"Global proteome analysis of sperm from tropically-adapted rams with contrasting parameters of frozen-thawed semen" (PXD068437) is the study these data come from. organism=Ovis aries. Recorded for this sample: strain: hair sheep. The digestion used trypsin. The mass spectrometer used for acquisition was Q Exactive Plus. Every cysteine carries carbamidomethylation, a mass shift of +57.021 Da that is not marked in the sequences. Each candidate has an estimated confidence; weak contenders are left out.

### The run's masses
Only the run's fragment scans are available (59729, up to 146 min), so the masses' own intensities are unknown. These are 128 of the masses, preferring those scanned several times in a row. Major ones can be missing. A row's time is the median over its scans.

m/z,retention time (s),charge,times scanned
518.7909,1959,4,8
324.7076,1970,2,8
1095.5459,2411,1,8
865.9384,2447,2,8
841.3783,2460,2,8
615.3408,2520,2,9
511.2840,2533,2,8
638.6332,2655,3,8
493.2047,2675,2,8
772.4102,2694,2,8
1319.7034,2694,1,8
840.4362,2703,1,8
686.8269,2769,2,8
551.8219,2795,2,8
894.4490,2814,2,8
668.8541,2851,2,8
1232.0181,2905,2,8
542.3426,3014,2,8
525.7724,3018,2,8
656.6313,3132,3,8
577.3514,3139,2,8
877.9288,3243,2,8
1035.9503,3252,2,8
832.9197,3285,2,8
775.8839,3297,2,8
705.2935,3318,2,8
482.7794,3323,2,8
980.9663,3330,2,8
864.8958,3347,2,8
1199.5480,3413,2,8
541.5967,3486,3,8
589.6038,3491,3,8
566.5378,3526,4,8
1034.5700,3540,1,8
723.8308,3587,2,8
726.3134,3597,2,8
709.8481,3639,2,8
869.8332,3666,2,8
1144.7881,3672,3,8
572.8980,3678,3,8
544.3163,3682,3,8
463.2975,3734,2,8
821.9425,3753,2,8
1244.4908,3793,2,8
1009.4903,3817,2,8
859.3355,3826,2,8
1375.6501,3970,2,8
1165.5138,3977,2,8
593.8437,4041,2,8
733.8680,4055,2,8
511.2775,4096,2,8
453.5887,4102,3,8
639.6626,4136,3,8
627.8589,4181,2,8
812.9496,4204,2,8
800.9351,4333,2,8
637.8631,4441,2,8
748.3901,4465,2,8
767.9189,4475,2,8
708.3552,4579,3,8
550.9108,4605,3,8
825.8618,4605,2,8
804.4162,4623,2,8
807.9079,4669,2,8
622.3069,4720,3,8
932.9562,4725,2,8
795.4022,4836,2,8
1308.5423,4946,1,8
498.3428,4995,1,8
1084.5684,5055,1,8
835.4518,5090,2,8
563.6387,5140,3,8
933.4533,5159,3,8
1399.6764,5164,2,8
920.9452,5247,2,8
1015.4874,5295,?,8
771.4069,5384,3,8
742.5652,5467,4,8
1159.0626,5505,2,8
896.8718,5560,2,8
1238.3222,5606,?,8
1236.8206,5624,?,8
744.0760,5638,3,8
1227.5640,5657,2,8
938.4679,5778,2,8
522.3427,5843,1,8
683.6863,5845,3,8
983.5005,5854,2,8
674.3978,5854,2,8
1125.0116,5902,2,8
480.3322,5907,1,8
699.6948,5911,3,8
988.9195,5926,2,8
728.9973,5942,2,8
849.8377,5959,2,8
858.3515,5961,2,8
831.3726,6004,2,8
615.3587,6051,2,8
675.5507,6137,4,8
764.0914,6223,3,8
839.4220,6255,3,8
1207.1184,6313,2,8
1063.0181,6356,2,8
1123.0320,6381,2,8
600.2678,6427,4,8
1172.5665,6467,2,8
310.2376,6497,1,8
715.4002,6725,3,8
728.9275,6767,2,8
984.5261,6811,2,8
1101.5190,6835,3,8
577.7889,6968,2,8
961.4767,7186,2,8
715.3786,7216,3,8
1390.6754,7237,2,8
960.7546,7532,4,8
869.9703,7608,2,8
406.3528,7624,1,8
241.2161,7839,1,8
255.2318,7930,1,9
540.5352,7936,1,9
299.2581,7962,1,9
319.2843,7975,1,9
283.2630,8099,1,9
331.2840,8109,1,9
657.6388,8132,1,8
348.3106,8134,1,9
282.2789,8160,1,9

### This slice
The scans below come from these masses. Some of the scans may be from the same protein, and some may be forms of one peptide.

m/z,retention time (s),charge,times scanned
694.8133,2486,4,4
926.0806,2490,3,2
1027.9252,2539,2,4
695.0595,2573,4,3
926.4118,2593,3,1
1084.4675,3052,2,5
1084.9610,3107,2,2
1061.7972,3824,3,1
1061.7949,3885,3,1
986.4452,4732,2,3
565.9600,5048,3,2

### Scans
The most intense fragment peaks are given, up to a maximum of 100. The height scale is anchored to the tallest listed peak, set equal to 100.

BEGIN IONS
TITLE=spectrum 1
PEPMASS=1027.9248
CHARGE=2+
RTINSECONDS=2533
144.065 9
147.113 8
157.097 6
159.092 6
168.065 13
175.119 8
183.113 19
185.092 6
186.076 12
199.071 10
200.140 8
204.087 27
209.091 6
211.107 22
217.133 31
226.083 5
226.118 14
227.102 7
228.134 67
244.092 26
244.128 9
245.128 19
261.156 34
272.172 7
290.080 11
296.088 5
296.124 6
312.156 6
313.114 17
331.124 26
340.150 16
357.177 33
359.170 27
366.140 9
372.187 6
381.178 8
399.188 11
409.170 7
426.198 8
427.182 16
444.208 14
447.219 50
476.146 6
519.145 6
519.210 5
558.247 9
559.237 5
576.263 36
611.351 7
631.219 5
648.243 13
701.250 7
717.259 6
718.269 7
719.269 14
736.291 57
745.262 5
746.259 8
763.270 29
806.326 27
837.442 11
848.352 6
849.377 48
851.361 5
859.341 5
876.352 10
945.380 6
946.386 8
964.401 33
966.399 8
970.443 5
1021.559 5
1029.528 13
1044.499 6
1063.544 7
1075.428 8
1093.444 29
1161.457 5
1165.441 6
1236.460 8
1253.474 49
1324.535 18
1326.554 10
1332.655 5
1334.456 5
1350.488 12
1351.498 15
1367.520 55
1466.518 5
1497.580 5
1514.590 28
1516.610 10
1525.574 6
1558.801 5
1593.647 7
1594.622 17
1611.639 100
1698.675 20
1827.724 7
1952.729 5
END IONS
Peak identities:
* 147.11 = y1
* 157.10 = int(SP-CO)
* 185.09 = int(SP)
* 200.14 = a2
* 211.11 = b2-NH3
* 217.13 = int(PF-CO)
* 226.08 = int(NE-H2O)
* 228.13 = b2
* 244.09 = int(NE)
* 244.13 = y2-NH3
* 245.13 = int(PF)
* 261.16 = y2
* 290.08 = int(CE)
* 313.11 = int(NES-H2O)
* 331.12 = int(NES)
* 340.15 = b3-NH3
* 357.18 = b3
* 359.17 = int(PFN)
* 372.19 = y3-H2O
* 426.20 = b4-H2O
* 427.18 = b4-NH3
* 444.21 = b4
* 447.22 = y4
* 476.15 = int(CEGE)
* 558.25 = y5-H2O
* 559.24 = y5-NH3
* 576.26 = y5
* 648.24 = int(PFNCE)
* 719.27 = y6-NH3
* 736.29 = y6
* 763.27 = int(PFNCED)
* 806.33 = y13++
* 849.38 = y7
* 945.38 = b8-NH3
* 946.39 = y8-H2O
* 964.40 = y8
* 1075.43 = y9-H2O
* 1093.44 = y9
* 1236.46 = y10-NH3
* 1253.47 = y10
* 1350.49 = y11-NH3
* 1351.50 = y11-NH3 iso1
* 1367.52 = y11
* 1514.59 = y12
* 1594.62 = y13-NH3
* 1611.64 = y13
* 1698.68 = y14
* 1827.72 = y15
Sequences that fit:
- LNESPFNCEDLCEGENK [99%]

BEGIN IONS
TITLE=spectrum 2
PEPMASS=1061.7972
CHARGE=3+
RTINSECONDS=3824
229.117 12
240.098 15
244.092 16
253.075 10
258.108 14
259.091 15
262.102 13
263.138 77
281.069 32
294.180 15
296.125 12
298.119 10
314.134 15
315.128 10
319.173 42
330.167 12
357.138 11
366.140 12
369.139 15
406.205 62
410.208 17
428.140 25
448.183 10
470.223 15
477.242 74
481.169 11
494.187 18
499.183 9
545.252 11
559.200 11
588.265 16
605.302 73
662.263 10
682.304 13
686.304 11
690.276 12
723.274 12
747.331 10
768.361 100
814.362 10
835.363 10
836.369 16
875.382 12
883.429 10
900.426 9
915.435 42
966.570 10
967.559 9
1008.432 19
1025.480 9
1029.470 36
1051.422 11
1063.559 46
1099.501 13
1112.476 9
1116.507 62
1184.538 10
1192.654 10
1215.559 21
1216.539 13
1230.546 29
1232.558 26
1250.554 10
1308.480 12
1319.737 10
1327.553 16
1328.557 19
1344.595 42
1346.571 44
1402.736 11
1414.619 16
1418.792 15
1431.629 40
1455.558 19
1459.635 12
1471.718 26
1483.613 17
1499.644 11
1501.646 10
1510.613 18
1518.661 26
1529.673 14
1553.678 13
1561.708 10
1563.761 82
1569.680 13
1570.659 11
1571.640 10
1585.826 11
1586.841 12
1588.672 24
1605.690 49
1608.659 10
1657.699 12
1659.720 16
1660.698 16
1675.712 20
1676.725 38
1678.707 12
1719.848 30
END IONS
Peak identities:
* 229.12 = int(DL)
* 240.10 = int(EQ-H2O)
* 244.09 = int(N(+0.98)GA)
* 258.11 = int(EQ)
* 259.09 = int(EE)
* 262.10 = int(SSS)
* 315.13 = int(N(+0.98)GAA)
* 319.17 = y3
* 330.17 = int(LTD)
* 406.21 = y4
* 477.24 = y5
* 605.30 = y6
* 768.36 = y7
* 875.38 = b9-H2O
* 915.44 = y8
* 1008.43 = b10
* 1029.47 = y9
* 1116.51 = y10
* 1230.55 = y11
* 1250.55 = b12
* 1344.60 = y12
* 1431.63 = y13
* 1501.65 = y14-NH3
* 1518.66 = y14
* 1588.67 = y15-NH3
* 1605.69 = y15
* 1676.73 = y16
Sequences that fit:
- YSNN(+0.98)GAALTDLEEQASSSNNSNFYQASGSR [80%]
- YSN(+0.98)NGAALTDLEEQASSSNNSNFYQASGSR [15%]
These differ only in where the modification sits.

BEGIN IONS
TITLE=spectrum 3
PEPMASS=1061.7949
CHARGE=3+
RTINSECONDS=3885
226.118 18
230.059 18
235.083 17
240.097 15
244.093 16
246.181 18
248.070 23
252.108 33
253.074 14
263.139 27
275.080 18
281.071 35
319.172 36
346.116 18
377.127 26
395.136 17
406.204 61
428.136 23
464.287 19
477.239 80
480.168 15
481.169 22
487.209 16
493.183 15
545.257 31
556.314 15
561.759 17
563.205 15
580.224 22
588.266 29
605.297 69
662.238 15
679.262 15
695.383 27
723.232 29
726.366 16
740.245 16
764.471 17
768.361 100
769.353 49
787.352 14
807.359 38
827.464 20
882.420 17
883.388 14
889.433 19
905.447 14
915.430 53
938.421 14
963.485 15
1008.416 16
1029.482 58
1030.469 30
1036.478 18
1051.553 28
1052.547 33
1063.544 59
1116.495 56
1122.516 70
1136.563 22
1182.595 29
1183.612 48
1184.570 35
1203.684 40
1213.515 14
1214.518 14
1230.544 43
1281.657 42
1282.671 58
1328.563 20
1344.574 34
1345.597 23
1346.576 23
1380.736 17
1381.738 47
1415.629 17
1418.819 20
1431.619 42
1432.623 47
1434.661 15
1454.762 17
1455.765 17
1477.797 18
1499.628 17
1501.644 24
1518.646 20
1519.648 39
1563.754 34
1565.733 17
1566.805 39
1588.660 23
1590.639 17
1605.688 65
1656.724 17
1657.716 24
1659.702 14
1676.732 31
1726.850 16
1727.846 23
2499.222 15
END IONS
Peak identities:
* 244.09 = int(N(+0.98)GA)
* 319.17 = y3
* 406.20 = y4
* 477.24 = y5
* 480.17 = b4
* 588.27 = y6-NH3
* 605.30 = y6
* 662.24 = b7-NH3
* 679.26 = b7
* 768.36 = y7
* 915.43 = y8
* 1008.42 = b10
* 1029.48 = y9
* 1116.50 = y10
* 1213.52 = y11-NH3
* 1214.52 = y11-NH3 iso1
* 1230.54 = y11
* 1344.57 = y12
* 1431.62 = y13
* 1432.62 = y13 iso1
* 1501.64 = y14-NH3
* 1518.65 = y14
* 1588.66 = y15-NH3
* 1605.69 = y15
* 1659.70 = y16-NH3
* 1676.73 = y16
Sequences that fit:
- YSNN(+0.98)GAALTDLEEQASSSNNSNFYQASGSR [85%]
- YSN(+0.98)NGAALTDLEEQASSSNNSNFYQASGSR [10%]
These differ only in where the modification sits.

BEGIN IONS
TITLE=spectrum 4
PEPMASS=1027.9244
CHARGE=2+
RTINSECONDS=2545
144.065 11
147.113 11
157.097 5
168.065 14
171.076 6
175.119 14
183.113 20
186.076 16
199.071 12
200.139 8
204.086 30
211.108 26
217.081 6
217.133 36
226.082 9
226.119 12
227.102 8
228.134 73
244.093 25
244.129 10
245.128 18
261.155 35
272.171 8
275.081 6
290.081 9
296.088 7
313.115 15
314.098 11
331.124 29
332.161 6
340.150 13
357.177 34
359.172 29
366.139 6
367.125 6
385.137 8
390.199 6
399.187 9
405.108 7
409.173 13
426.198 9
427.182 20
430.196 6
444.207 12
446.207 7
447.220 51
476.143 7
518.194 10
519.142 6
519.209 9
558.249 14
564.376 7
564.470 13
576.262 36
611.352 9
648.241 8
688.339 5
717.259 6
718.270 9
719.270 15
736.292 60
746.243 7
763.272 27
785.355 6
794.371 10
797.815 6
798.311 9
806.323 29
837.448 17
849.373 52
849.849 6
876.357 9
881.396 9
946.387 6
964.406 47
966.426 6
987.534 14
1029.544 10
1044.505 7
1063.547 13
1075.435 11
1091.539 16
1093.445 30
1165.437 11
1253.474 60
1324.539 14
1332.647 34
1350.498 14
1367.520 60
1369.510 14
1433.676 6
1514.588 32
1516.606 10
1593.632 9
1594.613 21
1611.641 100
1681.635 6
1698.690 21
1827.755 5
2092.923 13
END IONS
The same precursor as scan 1 and at about the same time. Shared peaks include scan 1's y7, y8, y9, y10, y11, y12, y13 and y13++.
Peak identities:
* 147.11 = y1
* 199.07 = int(ES-H2O)
* 200.14 = a2
* 211.11 = b2-NH3
* 217.08 = int(ES)
* 217.13 = int(PF-CO)
* 226.08 = int(NE-H2O)
* 228.13 = b2
* 244.09 = int(NE)
* 244.13 = y2-NH3
* 245.13 = int(PF)
* 261.16 = y2
* 275.08 = int(NC)
* 290.08 = int(CE)
* 313.12 = int(NES-H2O)
* 331.12 = int(NES)
* 332.16 = int(SPF)
* 340.15 = b3-NH3
* 357.18 = b3
* 359.17 = int(PFN)
* 390.20 = y3
* 405.11 = int(CED)
* 426.20 = b4-H2O
* 427.18 = b4-NH3
* 430.20 = y4-NH3
* 444.21 = b4
* 447.22 = y4
* 476.14 = int(CEGE)
* 518.19 = int(CEDL)
* 558.25 = y5-H2O
* 576.26 = y5
* 648.24 = int(PFNCE)
* 719.27 = y6-NH3
* 736.29 = y6
* 763.27 = int(PFNCED)
* 785.36 = b7-NH3
* 797.82 = y13-NH3++
* 798.31 = y13-NH3++ iso1
* 806.32 = y13++
* 849.37 = y7
* 849.85 = y14++
* 946.39 = y8-H2O
* 964.41 = y8
* 1075.44 = y9-H2O
* 1093.45 = y9
* 1253.47 = y10
* 1350.50 = y11-NH3
* 1367.52 = y11
* 1514.59 = y12
* 1593.63 = y13-H2O
* 1594.61 = y13-NH3
* 1611.64 = y13
* 1681.64 = y14-NH3
Sequences that fit:
- LNESPFNCEDLCEGENK [99%]

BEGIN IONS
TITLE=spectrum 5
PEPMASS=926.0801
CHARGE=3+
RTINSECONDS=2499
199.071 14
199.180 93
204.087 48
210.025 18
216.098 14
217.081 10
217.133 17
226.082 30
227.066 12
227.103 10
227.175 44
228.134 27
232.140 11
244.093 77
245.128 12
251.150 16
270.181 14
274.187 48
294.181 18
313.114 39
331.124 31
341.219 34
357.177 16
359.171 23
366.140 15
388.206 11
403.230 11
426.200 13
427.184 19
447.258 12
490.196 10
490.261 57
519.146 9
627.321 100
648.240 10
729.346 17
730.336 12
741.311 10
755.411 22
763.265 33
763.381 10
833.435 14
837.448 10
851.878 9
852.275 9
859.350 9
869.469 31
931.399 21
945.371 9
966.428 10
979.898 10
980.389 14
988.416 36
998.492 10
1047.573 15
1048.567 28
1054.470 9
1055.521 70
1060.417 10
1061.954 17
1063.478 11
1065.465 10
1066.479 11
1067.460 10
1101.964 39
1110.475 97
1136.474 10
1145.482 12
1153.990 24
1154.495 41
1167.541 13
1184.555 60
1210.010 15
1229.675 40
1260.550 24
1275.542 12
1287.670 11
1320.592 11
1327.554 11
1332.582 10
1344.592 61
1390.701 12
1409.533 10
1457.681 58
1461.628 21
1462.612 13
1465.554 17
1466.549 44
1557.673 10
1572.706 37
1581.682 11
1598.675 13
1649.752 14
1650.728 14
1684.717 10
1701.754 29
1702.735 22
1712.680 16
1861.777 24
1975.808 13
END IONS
Peak identities:
* 199.07 = int(ES-H2O)
* 199.18 = a2
* 216.10 = int(NE-CO)
* 217.08 = int(ES)
* 217.13 = int(PF-CO)
* 226.08 = int(NE-H2O)
* 227.18 = b2
* 228.13 = int(LN)
* 244.09 = int(NE)
* 245.13 = int(PF)
* 274.19 = y2
* 313.11 = int(NES-H2O)
* 331.12 = int(NES)
* 341.22 = b3
* 357.18 = int(LNE)
* 359.17 = int(PFN)
* 403.23 = y3
* 490.26 = y4
* 519.15 = int(NCED)
* 627.32 = y5
* 648.24 = int(PFNCE)
* 729.35 = y12++
* 755.41 = y6
* 931.40 = y15++
* 979.90 = y16-NH3++
* 988.42 = y16++
* 998.49 = y8
* 1055.52 = y9
* 1061.95 = y17++
* 1101.96 = y18-NH3++
* 1110.48 = y18++
* 1145.48 = y19-NH3++
* 1153.99 = y19++
* 1154.50 = y19++ iso1
* 1167.54 = y10-NH3
* 1184.56 = y10
* 1210.01 = y20-NH3++
* 1275.54 = y21++
* 1327.55 = y11-NH3
* 1344.59 = y11
* 1457.68 = y12
* 1572.71 = y13
* 1684.72 = y14-NH3
* 1701.75 = y14
* 1861.78 = y15
* 1975.81 = y16
Sequences that fit:
- LLNESPFNCEDLCEGENKHSEVR [99%]

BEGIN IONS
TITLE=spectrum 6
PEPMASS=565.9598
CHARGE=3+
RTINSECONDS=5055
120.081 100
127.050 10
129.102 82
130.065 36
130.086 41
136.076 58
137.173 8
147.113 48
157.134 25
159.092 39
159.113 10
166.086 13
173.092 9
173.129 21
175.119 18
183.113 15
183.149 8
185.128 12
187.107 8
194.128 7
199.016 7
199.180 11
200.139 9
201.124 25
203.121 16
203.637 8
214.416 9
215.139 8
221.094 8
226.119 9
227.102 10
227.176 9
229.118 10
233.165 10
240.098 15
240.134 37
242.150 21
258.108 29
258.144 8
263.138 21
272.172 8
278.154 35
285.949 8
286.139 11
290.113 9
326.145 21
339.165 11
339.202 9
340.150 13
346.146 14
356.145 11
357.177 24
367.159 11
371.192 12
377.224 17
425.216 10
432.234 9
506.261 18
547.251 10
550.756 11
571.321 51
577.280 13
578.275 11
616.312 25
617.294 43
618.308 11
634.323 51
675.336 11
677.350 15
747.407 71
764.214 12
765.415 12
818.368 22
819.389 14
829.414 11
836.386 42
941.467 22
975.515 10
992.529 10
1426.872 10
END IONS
Peak identities:
* 129.10 = y1-H2O
* 130.09 = y1-NH3
* 136.08 = immonium Y
* 147.11 = y1
* 240.13 = b2-H2O
* 258.14 = b2
* 278.15 = y2
* 286.14 = int(GDL)
* 339.17 = int(QEV-H2O)
* 357.18 = int(QEV)
* 371.19 = int(LQE)
* 377.22 = y3
* 506.26 = y4
* 547.25 = b5-H2O
* 616.31 = y5-H2O
* 617.29 = y5-NH3
* 634.32 = y5
* 747.41 = y6
* 818.37 = b8-H2O
* 836.39 = b8
* 975.52 = y8
Sequences that fit:
- EKGYSVGDLLQEVMK [99%]

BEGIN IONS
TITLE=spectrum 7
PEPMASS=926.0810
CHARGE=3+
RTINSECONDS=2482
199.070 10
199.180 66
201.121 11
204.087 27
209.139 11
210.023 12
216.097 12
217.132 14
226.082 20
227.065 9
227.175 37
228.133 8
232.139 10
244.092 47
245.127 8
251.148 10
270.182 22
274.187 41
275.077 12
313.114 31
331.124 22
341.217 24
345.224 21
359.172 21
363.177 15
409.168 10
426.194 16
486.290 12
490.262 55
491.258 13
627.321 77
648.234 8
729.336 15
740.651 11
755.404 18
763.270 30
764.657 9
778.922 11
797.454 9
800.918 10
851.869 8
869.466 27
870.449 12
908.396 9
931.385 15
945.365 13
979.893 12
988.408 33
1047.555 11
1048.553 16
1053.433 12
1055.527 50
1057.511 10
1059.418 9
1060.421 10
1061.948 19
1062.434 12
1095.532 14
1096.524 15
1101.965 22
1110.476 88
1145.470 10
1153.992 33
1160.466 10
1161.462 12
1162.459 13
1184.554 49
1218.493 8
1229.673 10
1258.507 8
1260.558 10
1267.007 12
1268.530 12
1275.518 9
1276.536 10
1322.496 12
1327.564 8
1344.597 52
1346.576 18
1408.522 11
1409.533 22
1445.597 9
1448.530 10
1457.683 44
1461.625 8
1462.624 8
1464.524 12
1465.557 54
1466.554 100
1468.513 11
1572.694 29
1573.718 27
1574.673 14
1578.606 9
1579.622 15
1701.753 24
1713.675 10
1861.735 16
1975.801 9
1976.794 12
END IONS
Same precursor as scan 5 and at about the same time. Shared peaks include scan 5's y14, y15++, y16, y16++, y17++, y18++, y19++ and y21++.
Peak identities:
* 199.18 = a2
* 216.10 = int(NE-CO)
* 217.13 = int(PF-CO)
* 226.08 = int(NE-H2O)
* 227.18 = b2
* 228.13 = int(LN)
* 244.09 = int(NE)
* 245.13 = int(PF)
* 274.19 = y2
* 313.11 = int(NES-H2O)
* 331.12 = int(NES)
* 341.22 = b3
* 359.17 = int(PFN)
* 490.26 = y4
* 627.32 = y5
* 729.34 = y12++
* 755.40 = y6
* 763.27 = int(PFNCED)
* 869.47 = y7
* 931.39 = y15++
* 979.89 = y16-NH3++
* 988.41 = y16++
* 1053.43 = y17-NH3++
* 1055.53 = y9
* 1061.95 = y17++
* 1101.97 = y18-NH3++
* 1110.48 = y18++
* 1145.47 = y19-NH3++
* 1153.99 = y19++
* 1184.55 = y10
* 1218.49 = y20++
* 1267.01 = y21-NH3++
* 1275.52 = y21++
* 1327.56 = y11-NH3
* 1344.60 = y11
* 1457.68 = y12
* 1572.69 = y13
* 1574.67 = b13-H2O
* 1701.75 = y14
* 1975.80 = y16
* 1976.79 = y16 iso1
Sequences that fit:
- LLNESPFNCEDLCEGENKHSEVR [99%]

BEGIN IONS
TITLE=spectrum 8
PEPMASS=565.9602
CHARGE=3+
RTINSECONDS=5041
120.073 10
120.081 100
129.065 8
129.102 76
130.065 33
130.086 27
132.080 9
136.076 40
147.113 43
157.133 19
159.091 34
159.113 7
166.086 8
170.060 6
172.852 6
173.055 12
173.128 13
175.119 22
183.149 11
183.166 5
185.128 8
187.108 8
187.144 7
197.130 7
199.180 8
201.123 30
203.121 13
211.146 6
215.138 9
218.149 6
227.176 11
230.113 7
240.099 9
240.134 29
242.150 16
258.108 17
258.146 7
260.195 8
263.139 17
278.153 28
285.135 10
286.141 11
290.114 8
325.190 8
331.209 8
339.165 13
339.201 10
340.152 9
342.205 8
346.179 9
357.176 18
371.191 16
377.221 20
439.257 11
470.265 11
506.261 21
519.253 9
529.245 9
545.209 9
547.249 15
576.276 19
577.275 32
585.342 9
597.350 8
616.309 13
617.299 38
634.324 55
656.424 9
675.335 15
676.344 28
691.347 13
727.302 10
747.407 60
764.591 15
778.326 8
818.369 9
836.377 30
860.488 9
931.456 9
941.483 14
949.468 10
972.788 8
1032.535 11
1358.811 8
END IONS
The same precursor as scan 6 and at about the same time. Recurring here: that scan's b2, b8, y1, y2, y3, y4, y5 and y6.
Peak identities:
* 129.10 = y1-H2O
* 130.09 = y1-NH3
* 136.08 = immonium Y
* 147.11 = y1
* 240.13 = b2-H2O
* 258.15 = b2
* 278.15 = y2
* 286.14 = int(GDL)
* 339.17 = int(QEV-H2O)
* 342.21 = int(DLL)
* 357.18 = int(QEV)
* 371.19 = int(LQE)
* 377.22 = y3
* 506.26 = y4
* 547.25 = b5-H2O
* 616.31 = y5-H2O
* 617.30 = y5-NH3
* 634.32 = y5
* 691.35 = y12++
* 747.41 = y6
* 818.37 = b8-H2O
* 836.38 = b8
* 860.49 = y7
* 931.46 = b9-H2O
* 949.47 = b9
* 1032.54 = y9
Sequences that fit:
- EKGYSVGDLLQEVMK [99%]

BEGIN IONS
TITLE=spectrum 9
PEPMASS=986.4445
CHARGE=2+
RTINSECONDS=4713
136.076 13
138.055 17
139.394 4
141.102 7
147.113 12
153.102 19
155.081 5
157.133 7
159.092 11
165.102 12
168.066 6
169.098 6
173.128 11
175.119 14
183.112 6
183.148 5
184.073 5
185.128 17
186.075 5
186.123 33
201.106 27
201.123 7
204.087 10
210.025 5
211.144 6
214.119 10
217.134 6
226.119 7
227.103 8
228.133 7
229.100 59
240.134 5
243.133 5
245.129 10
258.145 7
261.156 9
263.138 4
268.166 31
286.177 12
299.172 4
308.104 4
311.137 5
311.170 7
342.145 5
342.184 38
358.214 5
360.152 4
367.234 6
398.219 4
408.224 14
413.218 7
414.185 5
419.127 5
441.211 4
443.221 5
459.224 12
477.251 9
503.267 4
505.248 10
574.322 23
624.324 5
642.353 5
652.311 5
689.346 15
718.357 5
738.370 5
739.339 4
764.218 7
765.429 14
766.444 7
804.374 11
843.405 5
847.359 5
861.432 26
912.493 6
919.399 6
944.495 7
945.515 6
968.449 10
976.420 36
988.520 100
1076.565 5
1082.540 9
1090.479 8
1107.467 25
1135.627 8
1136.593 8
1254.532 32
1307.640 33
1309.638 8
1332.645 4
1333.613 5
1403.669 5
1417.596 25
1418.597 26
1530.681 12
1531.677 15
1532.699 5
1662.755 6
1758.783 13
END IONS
Peak identities:
* 136.08 = immonium Y
* 147.11 = y1
* 186.12 = a2
* 214.12 = b2
* 258.15 = y2-H2O
* 299.17 = int(GQL)
* 311.17 = b3
* 342.18 = int(PML)
* 505.25 = int(PMLY)
* 574.32 = y5
* 689.35 = y6
* 718.36 = b6
* 804.37 = y7
* 919.40 = y8
* 976.42 = y9
* 1107.47 = y10
* 1254.53 = y11
* 1417.60 = y12
* 1418.60 = y12 iso1
* 1530.68 = y13
* 1531.68 = y13 iso1
* 1758.78 = y15
Sequences that fit:
- NVPMLYFMGDDDGQLEK [99%]

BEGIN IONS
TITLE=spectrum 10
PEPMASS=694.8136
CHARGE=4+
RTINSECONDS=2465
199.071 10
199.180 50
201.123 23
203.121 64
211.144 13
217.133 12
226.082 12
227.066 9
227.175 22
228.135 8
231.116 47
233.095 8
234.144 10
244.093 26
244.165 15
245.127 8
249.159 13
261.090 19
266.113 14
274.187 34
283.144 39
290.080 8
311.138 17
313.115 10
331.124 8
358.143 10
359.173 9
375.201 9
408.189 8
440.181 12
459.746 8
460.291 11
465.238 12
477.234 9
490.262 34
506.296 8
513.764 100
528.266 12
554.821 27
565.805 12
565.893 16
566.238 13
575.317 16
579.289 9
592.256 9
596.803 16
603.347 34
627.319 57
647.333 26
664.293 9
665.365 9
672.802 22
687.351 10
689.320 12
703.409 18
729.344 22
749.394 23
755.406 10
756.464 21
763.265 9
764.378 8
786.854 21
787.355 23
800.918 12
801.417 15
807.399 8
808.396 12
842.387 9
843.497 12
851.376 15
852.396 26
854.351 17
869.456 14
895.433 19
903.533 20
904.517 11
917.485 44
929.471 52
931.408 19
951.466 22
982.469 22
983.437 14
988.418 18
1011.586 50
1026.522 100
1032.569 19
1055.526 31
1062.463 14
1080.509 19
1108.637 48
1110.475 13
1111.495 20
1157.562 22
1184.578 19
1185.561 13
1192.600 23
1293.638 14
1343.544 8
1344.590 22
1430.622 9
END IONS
Same neutral mass as scan 7, in a different charge state and at about the same time. The peaks in common include that scan's y6, y7, y9, y10, y11, y12++, y16++ and y18++.
Peak identities:
* 199.18 = a2
* 227.18 = b2
* 274.19 = y2
* 313.12 = int(NES-H2O)
* 331.12 = int(NES)
* 359.17 = int(PFN)
* 490.26 = y4
* 528.27 = y9++
* 627.32 = y5
* 664.29 = y11-NH3++
* 672.80 = y11++
* 729.34 = y12++
* 755.41 = y6
* 786.85 = y13++
* 787.36 = y13++ iso1
* 801.42 = b7
* 842.39 = y14-H2O++
* 851.38 = y14++
* 869.46 = y7
* 931.41 = y15++
* 988.42 = y16++
* 1055.53 = y9
* 1110.48 = y18++
* 1184.58 = y10
* 1344.59 = y11
Sequences that fit:
- LLNESPFNCEDLCEGENKHSEVR [99%]

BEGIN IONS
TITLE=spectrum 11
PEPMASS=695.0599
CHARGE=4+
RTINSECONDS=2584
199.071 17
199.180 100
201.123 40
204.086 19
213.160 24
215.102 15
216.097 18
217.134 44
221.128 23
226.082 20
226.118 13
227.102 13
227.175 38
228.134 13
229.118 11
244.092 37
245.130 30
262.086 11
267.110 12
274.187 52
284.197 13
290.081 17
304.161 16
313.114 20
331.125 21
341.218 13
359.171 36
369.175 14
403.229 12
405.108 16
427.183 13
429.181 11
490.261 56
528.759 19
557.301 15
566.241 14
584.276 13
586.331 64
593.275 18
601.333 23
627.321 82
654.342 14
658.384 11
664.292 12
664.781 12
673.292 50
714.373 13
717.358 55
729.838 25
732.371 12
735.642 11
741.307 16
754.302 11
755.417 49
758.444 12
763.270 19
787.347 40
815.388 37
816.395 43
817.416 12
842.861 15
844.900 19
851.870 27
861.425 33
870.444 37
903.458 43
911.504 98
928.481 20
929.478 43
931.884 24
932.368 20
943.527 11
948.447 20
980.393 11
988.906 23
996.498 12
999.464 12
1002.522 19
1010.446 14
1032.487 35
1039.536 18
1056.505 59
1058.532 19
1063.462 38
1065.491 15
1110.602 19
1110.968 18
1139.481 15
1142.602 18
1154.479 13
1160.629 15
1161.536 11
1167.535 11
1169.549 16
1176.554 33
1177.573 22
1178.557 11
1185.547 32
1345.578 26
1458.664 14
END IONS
Compared with scan 10, the neutral mass is about 0.99 Da heavier. Shared peaks include scan 10's b2, y2, y4, y5 and y6. Moved by the same mass, divided by the ion's charge: scan 10's y7 to 870.44, y9 to 1056.51, y9++ to 528.76, y10 to 1185.55, y11 to 1345.58.
Peak identities:
* 199.18 = a2
* 227.18 = b2
* 274.19 = y2
* 313.11 = int(NES-H2O)
* 331.13 = int(NES)
* 341.22 = b3
* 359.17 = int(PFN)
* 403.23 = y3
* 405.11 = int(CED)
* 490.26 = y4
* 528.76 = y9++
* 584.28 = y10-H2O++
* 593.28 = y10++
* 627.32 = y5
* 654.34 = b6
* 664.29 = y11-H2O++
* 664.78 = y11-NH3++
* 673.29 = y11++
* 729.84 = y12++
* 755.42 = y6
* 763.27 = int(PFNCED)
* 787.35 = y13++
* 842.86 = y14-H2O++
* 851.87 = y14++
* 870.44 = y7
* 931.88 = y15++
* 980.39 = y16-NH3++
* 988.91 = y16++
* 1056.51 = y9
* 1110.97 = y18++
* 1154.48 = y19++
* 1167.54 = y10-H2O
* 1185.55 = y10
* 1345.58 = y11
* 1458.66 = y12
Sequences that fit:
- LLNESPFNCEDLCEGEN(+0.98)KHSEVR [98%]

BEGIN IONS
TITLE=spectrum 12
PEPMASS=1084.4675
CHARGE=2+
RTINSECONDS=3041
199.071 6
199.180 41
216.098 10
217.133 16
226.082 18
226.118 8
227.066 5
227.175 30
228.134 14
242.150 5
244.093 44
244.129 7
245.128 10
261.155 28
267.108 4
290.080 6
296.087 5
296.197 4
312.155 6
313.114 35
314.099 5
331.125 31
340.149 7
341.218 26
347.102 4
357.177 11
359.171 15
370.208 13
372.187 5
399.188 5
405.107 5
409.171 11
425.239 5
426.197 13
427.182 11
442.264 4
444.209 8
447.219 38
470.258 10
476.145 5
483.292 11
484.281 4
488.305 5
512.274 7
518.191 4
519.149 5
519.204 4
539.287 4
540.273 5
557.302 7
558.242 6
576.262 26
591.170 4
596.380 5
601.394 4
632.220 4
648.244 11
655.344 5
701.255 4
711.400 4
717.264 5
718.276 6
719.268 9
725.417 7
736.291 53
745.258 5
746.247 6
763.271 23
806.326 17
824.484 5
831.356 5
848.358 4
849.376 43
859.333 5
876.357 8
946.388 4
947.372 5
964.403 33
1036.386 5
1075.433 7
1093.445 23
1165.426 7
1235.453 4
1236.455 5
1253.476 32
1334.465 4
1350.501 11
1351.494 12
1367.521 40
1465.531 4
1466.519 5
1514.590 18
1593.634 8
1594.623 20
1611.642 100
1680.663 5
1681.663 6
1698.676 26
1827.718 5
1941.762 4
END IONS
Compared with scan 1, the neutral mass is about 113.09 Da heavier. The peaks in common include scan 1's y9, y10, y11, y12, y13, y13++, y14 and y15. Shifted by that mass: scan 1's b2 to 341.22 (b3 here), b3 to 470.26 (b4 here).
Peak identities:
* 199.18 = a2
* 216.10 = int(NE-CO)
* 217.13 = int(PF-CO)
* 226.08 = int(NE-H2O)
* 227.18 = b2
* 228.13 = int(LN)
* 244.09 = int(NE)
* 244.13 = y2-NH3
* 245.13 = int(PF)
* 261.16 = y2
* 290.08 = int(CE)
* 313.11 = int(NES-H2O)
* 331.13 = int(NES)
* 341.22 = b3
* 347.10 = int(CEG)
* 357.18 = int(LNE)
* 359.17 = int(PFN)
* 372.19 = y3-H2O
* 405.11 = int(CED)
* 442.26 = a4
* 444.21 = int(LNES)
* 447.22 = y4
* 470.26 = b4
* 476.15 = int(CEGE)
* 518.19 = int(CEDL)
* 519.15 = int(NCED)
* 519.20 = int(PFNC)
* 539.29 = b5-H2O
* 576.26 = y5
* 648.24 = int(PFNCE)
* 718.28 = y6-H2O
* 719.27 = y6-NH3
* 736.29 = y6
* 763.27 = int(PFNCED)
* 806.33 = y13++
* 849.38 = y7
* 946.39 = y8-H2O
* 947.37 = y8-NH3
* 964.40 = y8
* 1075.43 = y9-H2O
* 1093.45 = y9
* 1236.46 = y10-NH3
* 1253.48 = y10
* 1350.50 = y11-NH3
* 1351.49 = y11-NH3 iso1
* 1367.52 = y11
* 1514.59 = y12
* 1593.63 = y13-H2O
* 1594.62 = y13-NH3
* 1611.64 = y13
* 1680.66 = y14-H2O
* 1681.66 = y14-H2O iso1
* 1698.68 = y14
* 1827.72 = y15
* 1941.76 = y16
Sequences that fit:
- LLNESPFNCEDLCEGENK [99%]

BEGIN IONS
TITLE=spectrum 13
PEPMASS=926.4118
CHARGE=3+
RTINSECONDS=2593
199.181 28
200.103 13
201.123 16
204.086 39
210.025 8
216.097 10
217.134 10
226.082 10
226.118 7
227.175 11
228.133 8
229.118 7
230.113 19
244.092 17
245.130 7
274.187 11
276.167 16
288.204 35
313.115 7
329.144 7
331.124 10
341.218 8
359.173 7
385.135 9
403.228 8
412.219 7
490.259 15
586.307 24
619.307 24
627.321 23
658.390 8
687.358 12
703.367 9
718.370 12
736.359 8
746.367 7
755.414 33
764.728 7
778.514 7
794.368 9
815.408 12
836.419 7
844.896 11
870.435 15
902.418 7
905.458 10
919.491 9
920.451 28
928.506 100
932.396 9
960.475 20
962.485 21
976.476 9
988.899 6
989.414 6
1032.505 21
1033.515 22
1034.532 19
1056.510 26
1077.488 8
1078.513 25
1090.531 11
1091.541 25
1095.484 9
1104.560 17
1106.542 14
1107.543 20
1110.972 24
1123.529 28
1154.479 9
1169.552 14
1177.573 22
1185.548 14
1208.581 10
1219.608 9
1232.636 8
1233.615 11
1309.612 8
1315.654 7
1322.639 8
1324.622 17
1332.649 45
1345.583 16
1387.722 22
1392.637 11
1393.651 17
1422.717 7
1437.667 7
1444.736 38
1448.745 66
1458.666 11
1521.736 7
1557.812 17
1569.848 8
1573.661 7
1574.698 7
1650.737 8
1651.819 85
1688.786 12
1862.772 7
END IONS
The same neutral mass as scan 11, in a different charge state and at about the same time. Recurring here: scan 11's y7, y9, y10, y11, y12, y16++, y18++ and y19++.
Peak identities:
* 199.18 = a2
* 227.18 = b2
* 274.19 = y2
* 341.22 = b3
* 403.23 = y3
* 490.26 = y4
* 627.32 = y5
* 755.41 = y6
* 870.44 = y7
* 988.90 = y16++
* 1056.51 = y9
* 1110.97 = y18++
* 1154.48 = y19++
* 1185.55 = y10
* 1345.58 = y11
* 1458.67 = y12
* 1573.66 = y13
* 1862.77 = y15
Sequences that fit:
- LLNESPFNCEDLCEGEN(+0.98)KHSEVR [99%]

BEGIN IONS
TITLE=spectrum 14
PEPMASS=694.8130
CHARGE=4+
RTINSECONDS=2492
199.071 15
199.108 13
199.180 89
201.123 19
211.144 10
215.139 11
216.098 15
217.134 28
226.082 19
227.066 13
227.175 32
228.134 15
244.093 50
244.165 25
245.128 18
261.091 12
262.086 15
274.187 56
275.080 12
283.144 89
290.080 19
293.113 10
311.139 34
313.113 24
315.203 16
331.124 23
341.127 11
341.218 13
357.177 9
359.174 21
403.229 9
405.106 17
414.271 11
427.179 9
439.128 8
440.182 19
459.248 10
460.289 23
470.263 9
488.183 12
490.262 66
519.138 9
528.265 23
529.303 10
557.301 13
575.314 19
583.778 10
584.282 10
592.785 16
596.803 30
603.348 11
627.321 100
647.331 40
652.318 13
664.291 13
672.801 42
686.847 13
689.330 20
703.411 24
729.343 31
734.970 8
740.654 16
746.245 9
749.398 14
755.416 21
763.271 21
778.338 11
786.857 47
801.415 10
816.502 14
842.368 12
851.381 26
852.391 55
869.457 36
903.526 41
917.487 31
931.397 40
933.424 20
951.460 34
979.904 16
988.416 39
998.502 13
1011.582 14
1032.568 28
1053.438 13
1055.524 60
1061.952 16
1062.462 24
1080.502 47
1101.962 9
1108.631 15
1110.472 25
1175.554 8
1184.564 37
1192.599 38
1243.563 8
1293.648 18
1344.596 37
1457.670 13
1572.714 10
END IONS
Same neutral mass as scan 7, at another charge and at about the same time. Recurring here: that scan's y11, y12, y12++, y13, y15++, y16++, y17++ and y18++.
Peak identities:
* 199.18 = a2
* 216.10 = int(NE-CO)
* 217.13 = int(PF-CO)
* 226.08 = int(NE-H2O)
* 227.18 = b2
* 228.13 = int(LN)
* 244.09 = int(NE)
* 245.13 = int(PF)
* 262.09 = int(CE-CO)
* 274.19 = y2
* 275.08 = int(NC)
* 290.08 = int(CE)
* 313.11 = int(NES-H2O)
* 331.12 = int(NES)
* 341.22 = b3
* 357.18 = int(LNE)
* 359.17 = int(PFN)
* 403.23 = y3
* 405.11 = int(CED)
* 470.26 = b4
* 490.26 = y4
* 528.27 = y9++
* 583.78 = y10-H2O++
* 584.28 = y10-H2O++ iso1
* 592.79 = y10++
* 627.32 = y5
* 664.29 = y11-NH3++
* 672.80 = y11++
* 729.34 = y12++
* 740.65 = y18+++
* 755.42 = y6
* 763.27 = int(PFNCED)
* 778.34 = y13-NH3++
* 786.86 = y13++
* 801.42 = b7
* 842.37 = y14-H2O++
* 851.38 = y14++
* 869.46 = y7
* 931.40 = y15++
* 979.90 = y16-NH3++
* 988.42 = y16++
* 998.50 = y8
* 1053.44 = y17-NH3++
* 1055.52 = y9
* 1061.95 = y17++
* 1062.46 = y17++ iso1
* 1101.96 = y18-NH3++
* 1110.47 = y18++
* 1184.56 = y10
* 1344.60 = y11
* 1457.67 = y12
* 1572.71 = y13
Sequences that fit:
- LLNESPFNCEDLCEGENKHSEVR [99%]

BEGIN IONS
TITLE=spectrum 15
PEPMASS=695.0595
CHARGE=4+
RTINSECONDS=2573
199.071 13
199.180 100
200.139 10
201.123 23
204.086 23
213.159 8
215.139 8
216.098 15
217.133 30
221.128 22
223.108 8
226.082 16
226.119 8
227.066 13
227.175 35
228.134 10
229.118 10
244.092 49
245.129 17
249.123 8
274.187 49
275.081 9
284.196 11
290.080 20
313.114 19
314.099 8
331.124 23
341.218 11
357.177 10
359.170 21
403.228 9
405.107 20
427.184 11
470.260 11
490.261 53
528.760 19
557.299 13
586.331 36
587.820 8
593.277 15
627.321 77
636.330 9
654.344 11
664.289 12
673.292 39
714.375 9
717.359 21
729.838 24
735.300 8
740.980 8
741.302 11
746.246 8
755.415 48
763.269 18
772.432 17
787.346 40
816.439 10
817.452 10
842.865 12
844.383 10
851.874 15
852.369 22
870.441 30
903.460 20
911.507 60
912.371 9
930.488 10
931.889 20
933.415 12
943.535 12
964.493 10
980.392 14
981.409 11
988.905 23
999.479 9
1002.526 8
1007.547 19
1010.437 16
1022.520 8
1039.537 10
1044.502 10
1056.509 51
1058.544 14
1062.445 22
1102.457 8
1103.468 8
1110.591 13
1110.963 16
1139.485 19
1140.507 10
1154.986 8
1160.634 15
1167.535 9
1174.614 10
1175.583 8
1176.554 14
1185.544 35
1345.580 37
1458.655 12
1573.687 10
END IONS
The same precursor as scan 11 and at about the same time. Recurring here: scan 11's y11++, y12, y12++, y13++, y14++, y15++, y16++ and y18++.
Peak identities:
* 199.18 = a2
* 200.14 = int(LN-CO)
* 201.12 = int(DL-CO)
* 216.10 = int(NE-CO)
* 217.13 = int(PF-CO)
* 226.08 = int(NE-H2O)
* 227.18 = b2
* 228.13 = int(LN)
* 229.12 = int(DL)
* 244.09 = int(NE)
* 245.13 = int(PF)
* 274.19 = y2
* 275.08 = int(NC)
* 290.08 = int(CE)
* 313.11 = int(NES-H2O)
* 331.12 = int(NES)
* 341.22 = b3
* 357.18 = int(LNE)
* 359.17 = int(PFN)
* 403.23 = y3
* 405.11 = int(CED)
* 470.26 = b4
* 490.26 = y4
* 528.76 = y9++
* 557.30 = b5
* 593.28 = y10++
* 627.32 = y5
* 636.33 = b6-H2O
* 654.34 = b6
* 664.29 = y11-H2O++
* 673.29 = y11++
* 729.84 = y12++
* 740.98 = y18+++
* 755.42 = y6
* 763.27 = int(PFNCED)
* 787.35 = y13++
* 842.87 = y14-H2O++
* 851.87 = y14++
* 852.37 = y14++ iso1
* 870.44 = y7
* 931.89 = y15++
* 980.39 = y16-NH3++
* 988.91 = y16++
* 999.48 = y8
* 1056.51 = y9
* 1062.45 = y17++
* 1102.46 = y18-NH3++
* 1110.96 = y18++
* 1167.54 = y10-H2O
* 1185.54 = y10
* 1345.58 = y11
* 1458.66 = y12
* 1573.69 = y13
Sequences that fit:
- LLNESPFNCEDLCEGEN(+0.98)KHSEVR [99%]

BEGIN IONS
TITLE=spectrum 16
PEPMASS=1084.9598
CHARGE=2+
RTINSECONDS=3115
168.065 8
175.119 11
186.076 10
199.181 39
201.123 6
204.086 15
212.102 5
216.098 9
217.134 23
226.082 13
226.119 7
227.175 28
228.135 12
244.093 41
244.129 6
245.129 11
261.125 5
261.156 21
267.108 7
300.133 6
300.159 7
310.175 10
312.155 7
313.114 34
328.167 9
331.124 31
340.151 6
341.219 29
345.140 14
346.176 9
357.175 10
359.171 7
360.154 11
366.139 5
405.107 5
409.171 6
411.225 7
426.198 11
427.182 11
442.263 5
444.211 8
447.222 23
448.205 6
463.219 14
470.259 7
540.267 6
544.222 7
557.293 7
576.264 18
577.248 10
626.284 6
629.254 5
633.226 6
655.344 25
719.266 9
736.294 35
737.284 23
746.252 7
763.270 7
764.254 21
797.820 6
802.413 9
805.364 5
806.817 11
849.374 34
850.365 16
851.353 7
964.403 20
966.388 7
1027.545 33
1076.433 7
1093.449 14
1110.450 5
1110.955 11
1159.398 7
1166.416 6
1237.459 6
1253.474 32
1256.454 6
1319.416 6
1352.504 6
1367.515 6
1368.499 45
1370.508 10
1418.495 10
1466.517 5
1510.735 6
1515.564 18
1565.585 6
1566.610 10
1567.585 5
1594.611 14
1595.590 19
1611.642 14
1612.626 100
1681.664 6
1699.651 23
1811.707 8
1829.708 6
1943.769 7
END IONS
Compared with scan 12, this peptide measures about 0.98 Da heavier. Recurring here: scan 12's y2, y4, y5, y6, y7, y8, y9 and y10. Moved by the same mass, divided by the ion's charge: scan 12's y11 to 1368.50, y12 to 1515.56, y13 to 1612.63, y13++ to 806.82, y14 to 1699.65.
Peak identities:
* 199.18 = a2
* 216.10 = int(NE-CO)
* 217.13 = int(PF-CO)
* 226.08 = int(NE-H2O)
* 227.18 = b2
* 228.14 = int(LN)
* 244.09 = int(NE)
* 244.13 = y2-NH3
* 245.13 = int(PF)
* 261.16 = y2
* 313.11 = int(NES-H2O)
* 331.12 = int(NES)
* 341.22 = b3
* 357.18 = int(LNE)
* 360.15 = int(PFN(+0.98))
* 405.11 = int(N(+0.98)CE)
* 442.26 = a4
* 444.21 = int(LNES)
* 447.22 = y4
* 470.26 = b4
* 540.27 = b5-NH3
* 557.29 = b5
* 576.26 = y5
* 719.27 = y6-NH3
* 736.29 = y6
* 764.25 = int(PFN(+0.98)CED)
* 797.82 = y13-H2O++
* 806.82 = y13++
* 849.37 = y7
* 964.40 = y8
* 1076.43 = parent-NH3++
* 1093.45 = y9
* 1253.47 = y10
* 1368.50 = y11
* 1515.56 = y12
* 1594.61 = y13-H2O
* 1595.59 = y13-NH3
* 1612.63 = y13
* 1681.66 = y14-H2O
* 1699.65 = y14
Sequences that fit:
- LLNESPFN(+0.98)CEDLCEGENK [98%]

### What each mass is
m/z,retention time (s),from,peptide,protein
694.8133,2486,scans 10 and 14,LLNESPFNCEDLCEGENKHSEVR,Uncharacterized protein (A0A6P3TAY9)
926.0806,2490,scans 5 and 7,LLNESPFNCEDLCEGENKHSEVR,Uncharacterized protein (A0A6P3TAY9)
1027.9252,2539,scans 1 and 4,LNESPFNCEDLCEGENK,Uncharacterized protein (A0A6P3TAY9)
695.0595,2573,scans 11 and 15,LLNESPFNCEDLCEGEN(+0.98)KHSEVR,Uncharacterized protein (A0A6P3TAY9)
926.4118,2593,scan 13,LLNESPFNCEDLCEGEN(+0.98)KHSEVR,Uncharacterized protein (A0A6P3TAY9)
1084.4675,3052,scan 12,LLNESPFNCEDLCEGENK,Uncharacterized protein (A0A6P3TAY9)
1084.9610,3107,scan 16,LLNESPFN(+0.98)CEDLCEGENK,Uncharacterized protein (A0A6P3TAY9)
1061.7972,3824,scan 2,YSNN(+0.98)GAALTDLEEQASSSNNSNFYQASGSR (site uncertain),Uncharacterized protein (A0A6P3TAY9)
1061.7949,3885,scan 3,YSNN(+0.98)GAALTDLEEQASSSNNSNFYQASGSR (site uncertain),Uncharacterized protein (A0A6P3TAY9)
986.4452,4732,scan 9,NVPMLYFMGDDDGQLEK,Uncharacterized protein (A0A6P3TAY9)
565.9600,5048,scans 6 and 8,EKGYSVGDLLQEVMK,Uncharacterized protein (A0A6P3TAY9)

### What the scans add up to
- Scans 1, 2, 3, 4, 5, 6, 7, 8, 9, 10, 11, 12, 13, 14, 15 and 16: 6 peptides of Uncharacterized protein (JEQ12_019975, A0A6P3TAY9). These scans cover residues 640-662, 717-746, 793-809 and 819-833 of its 860 residues.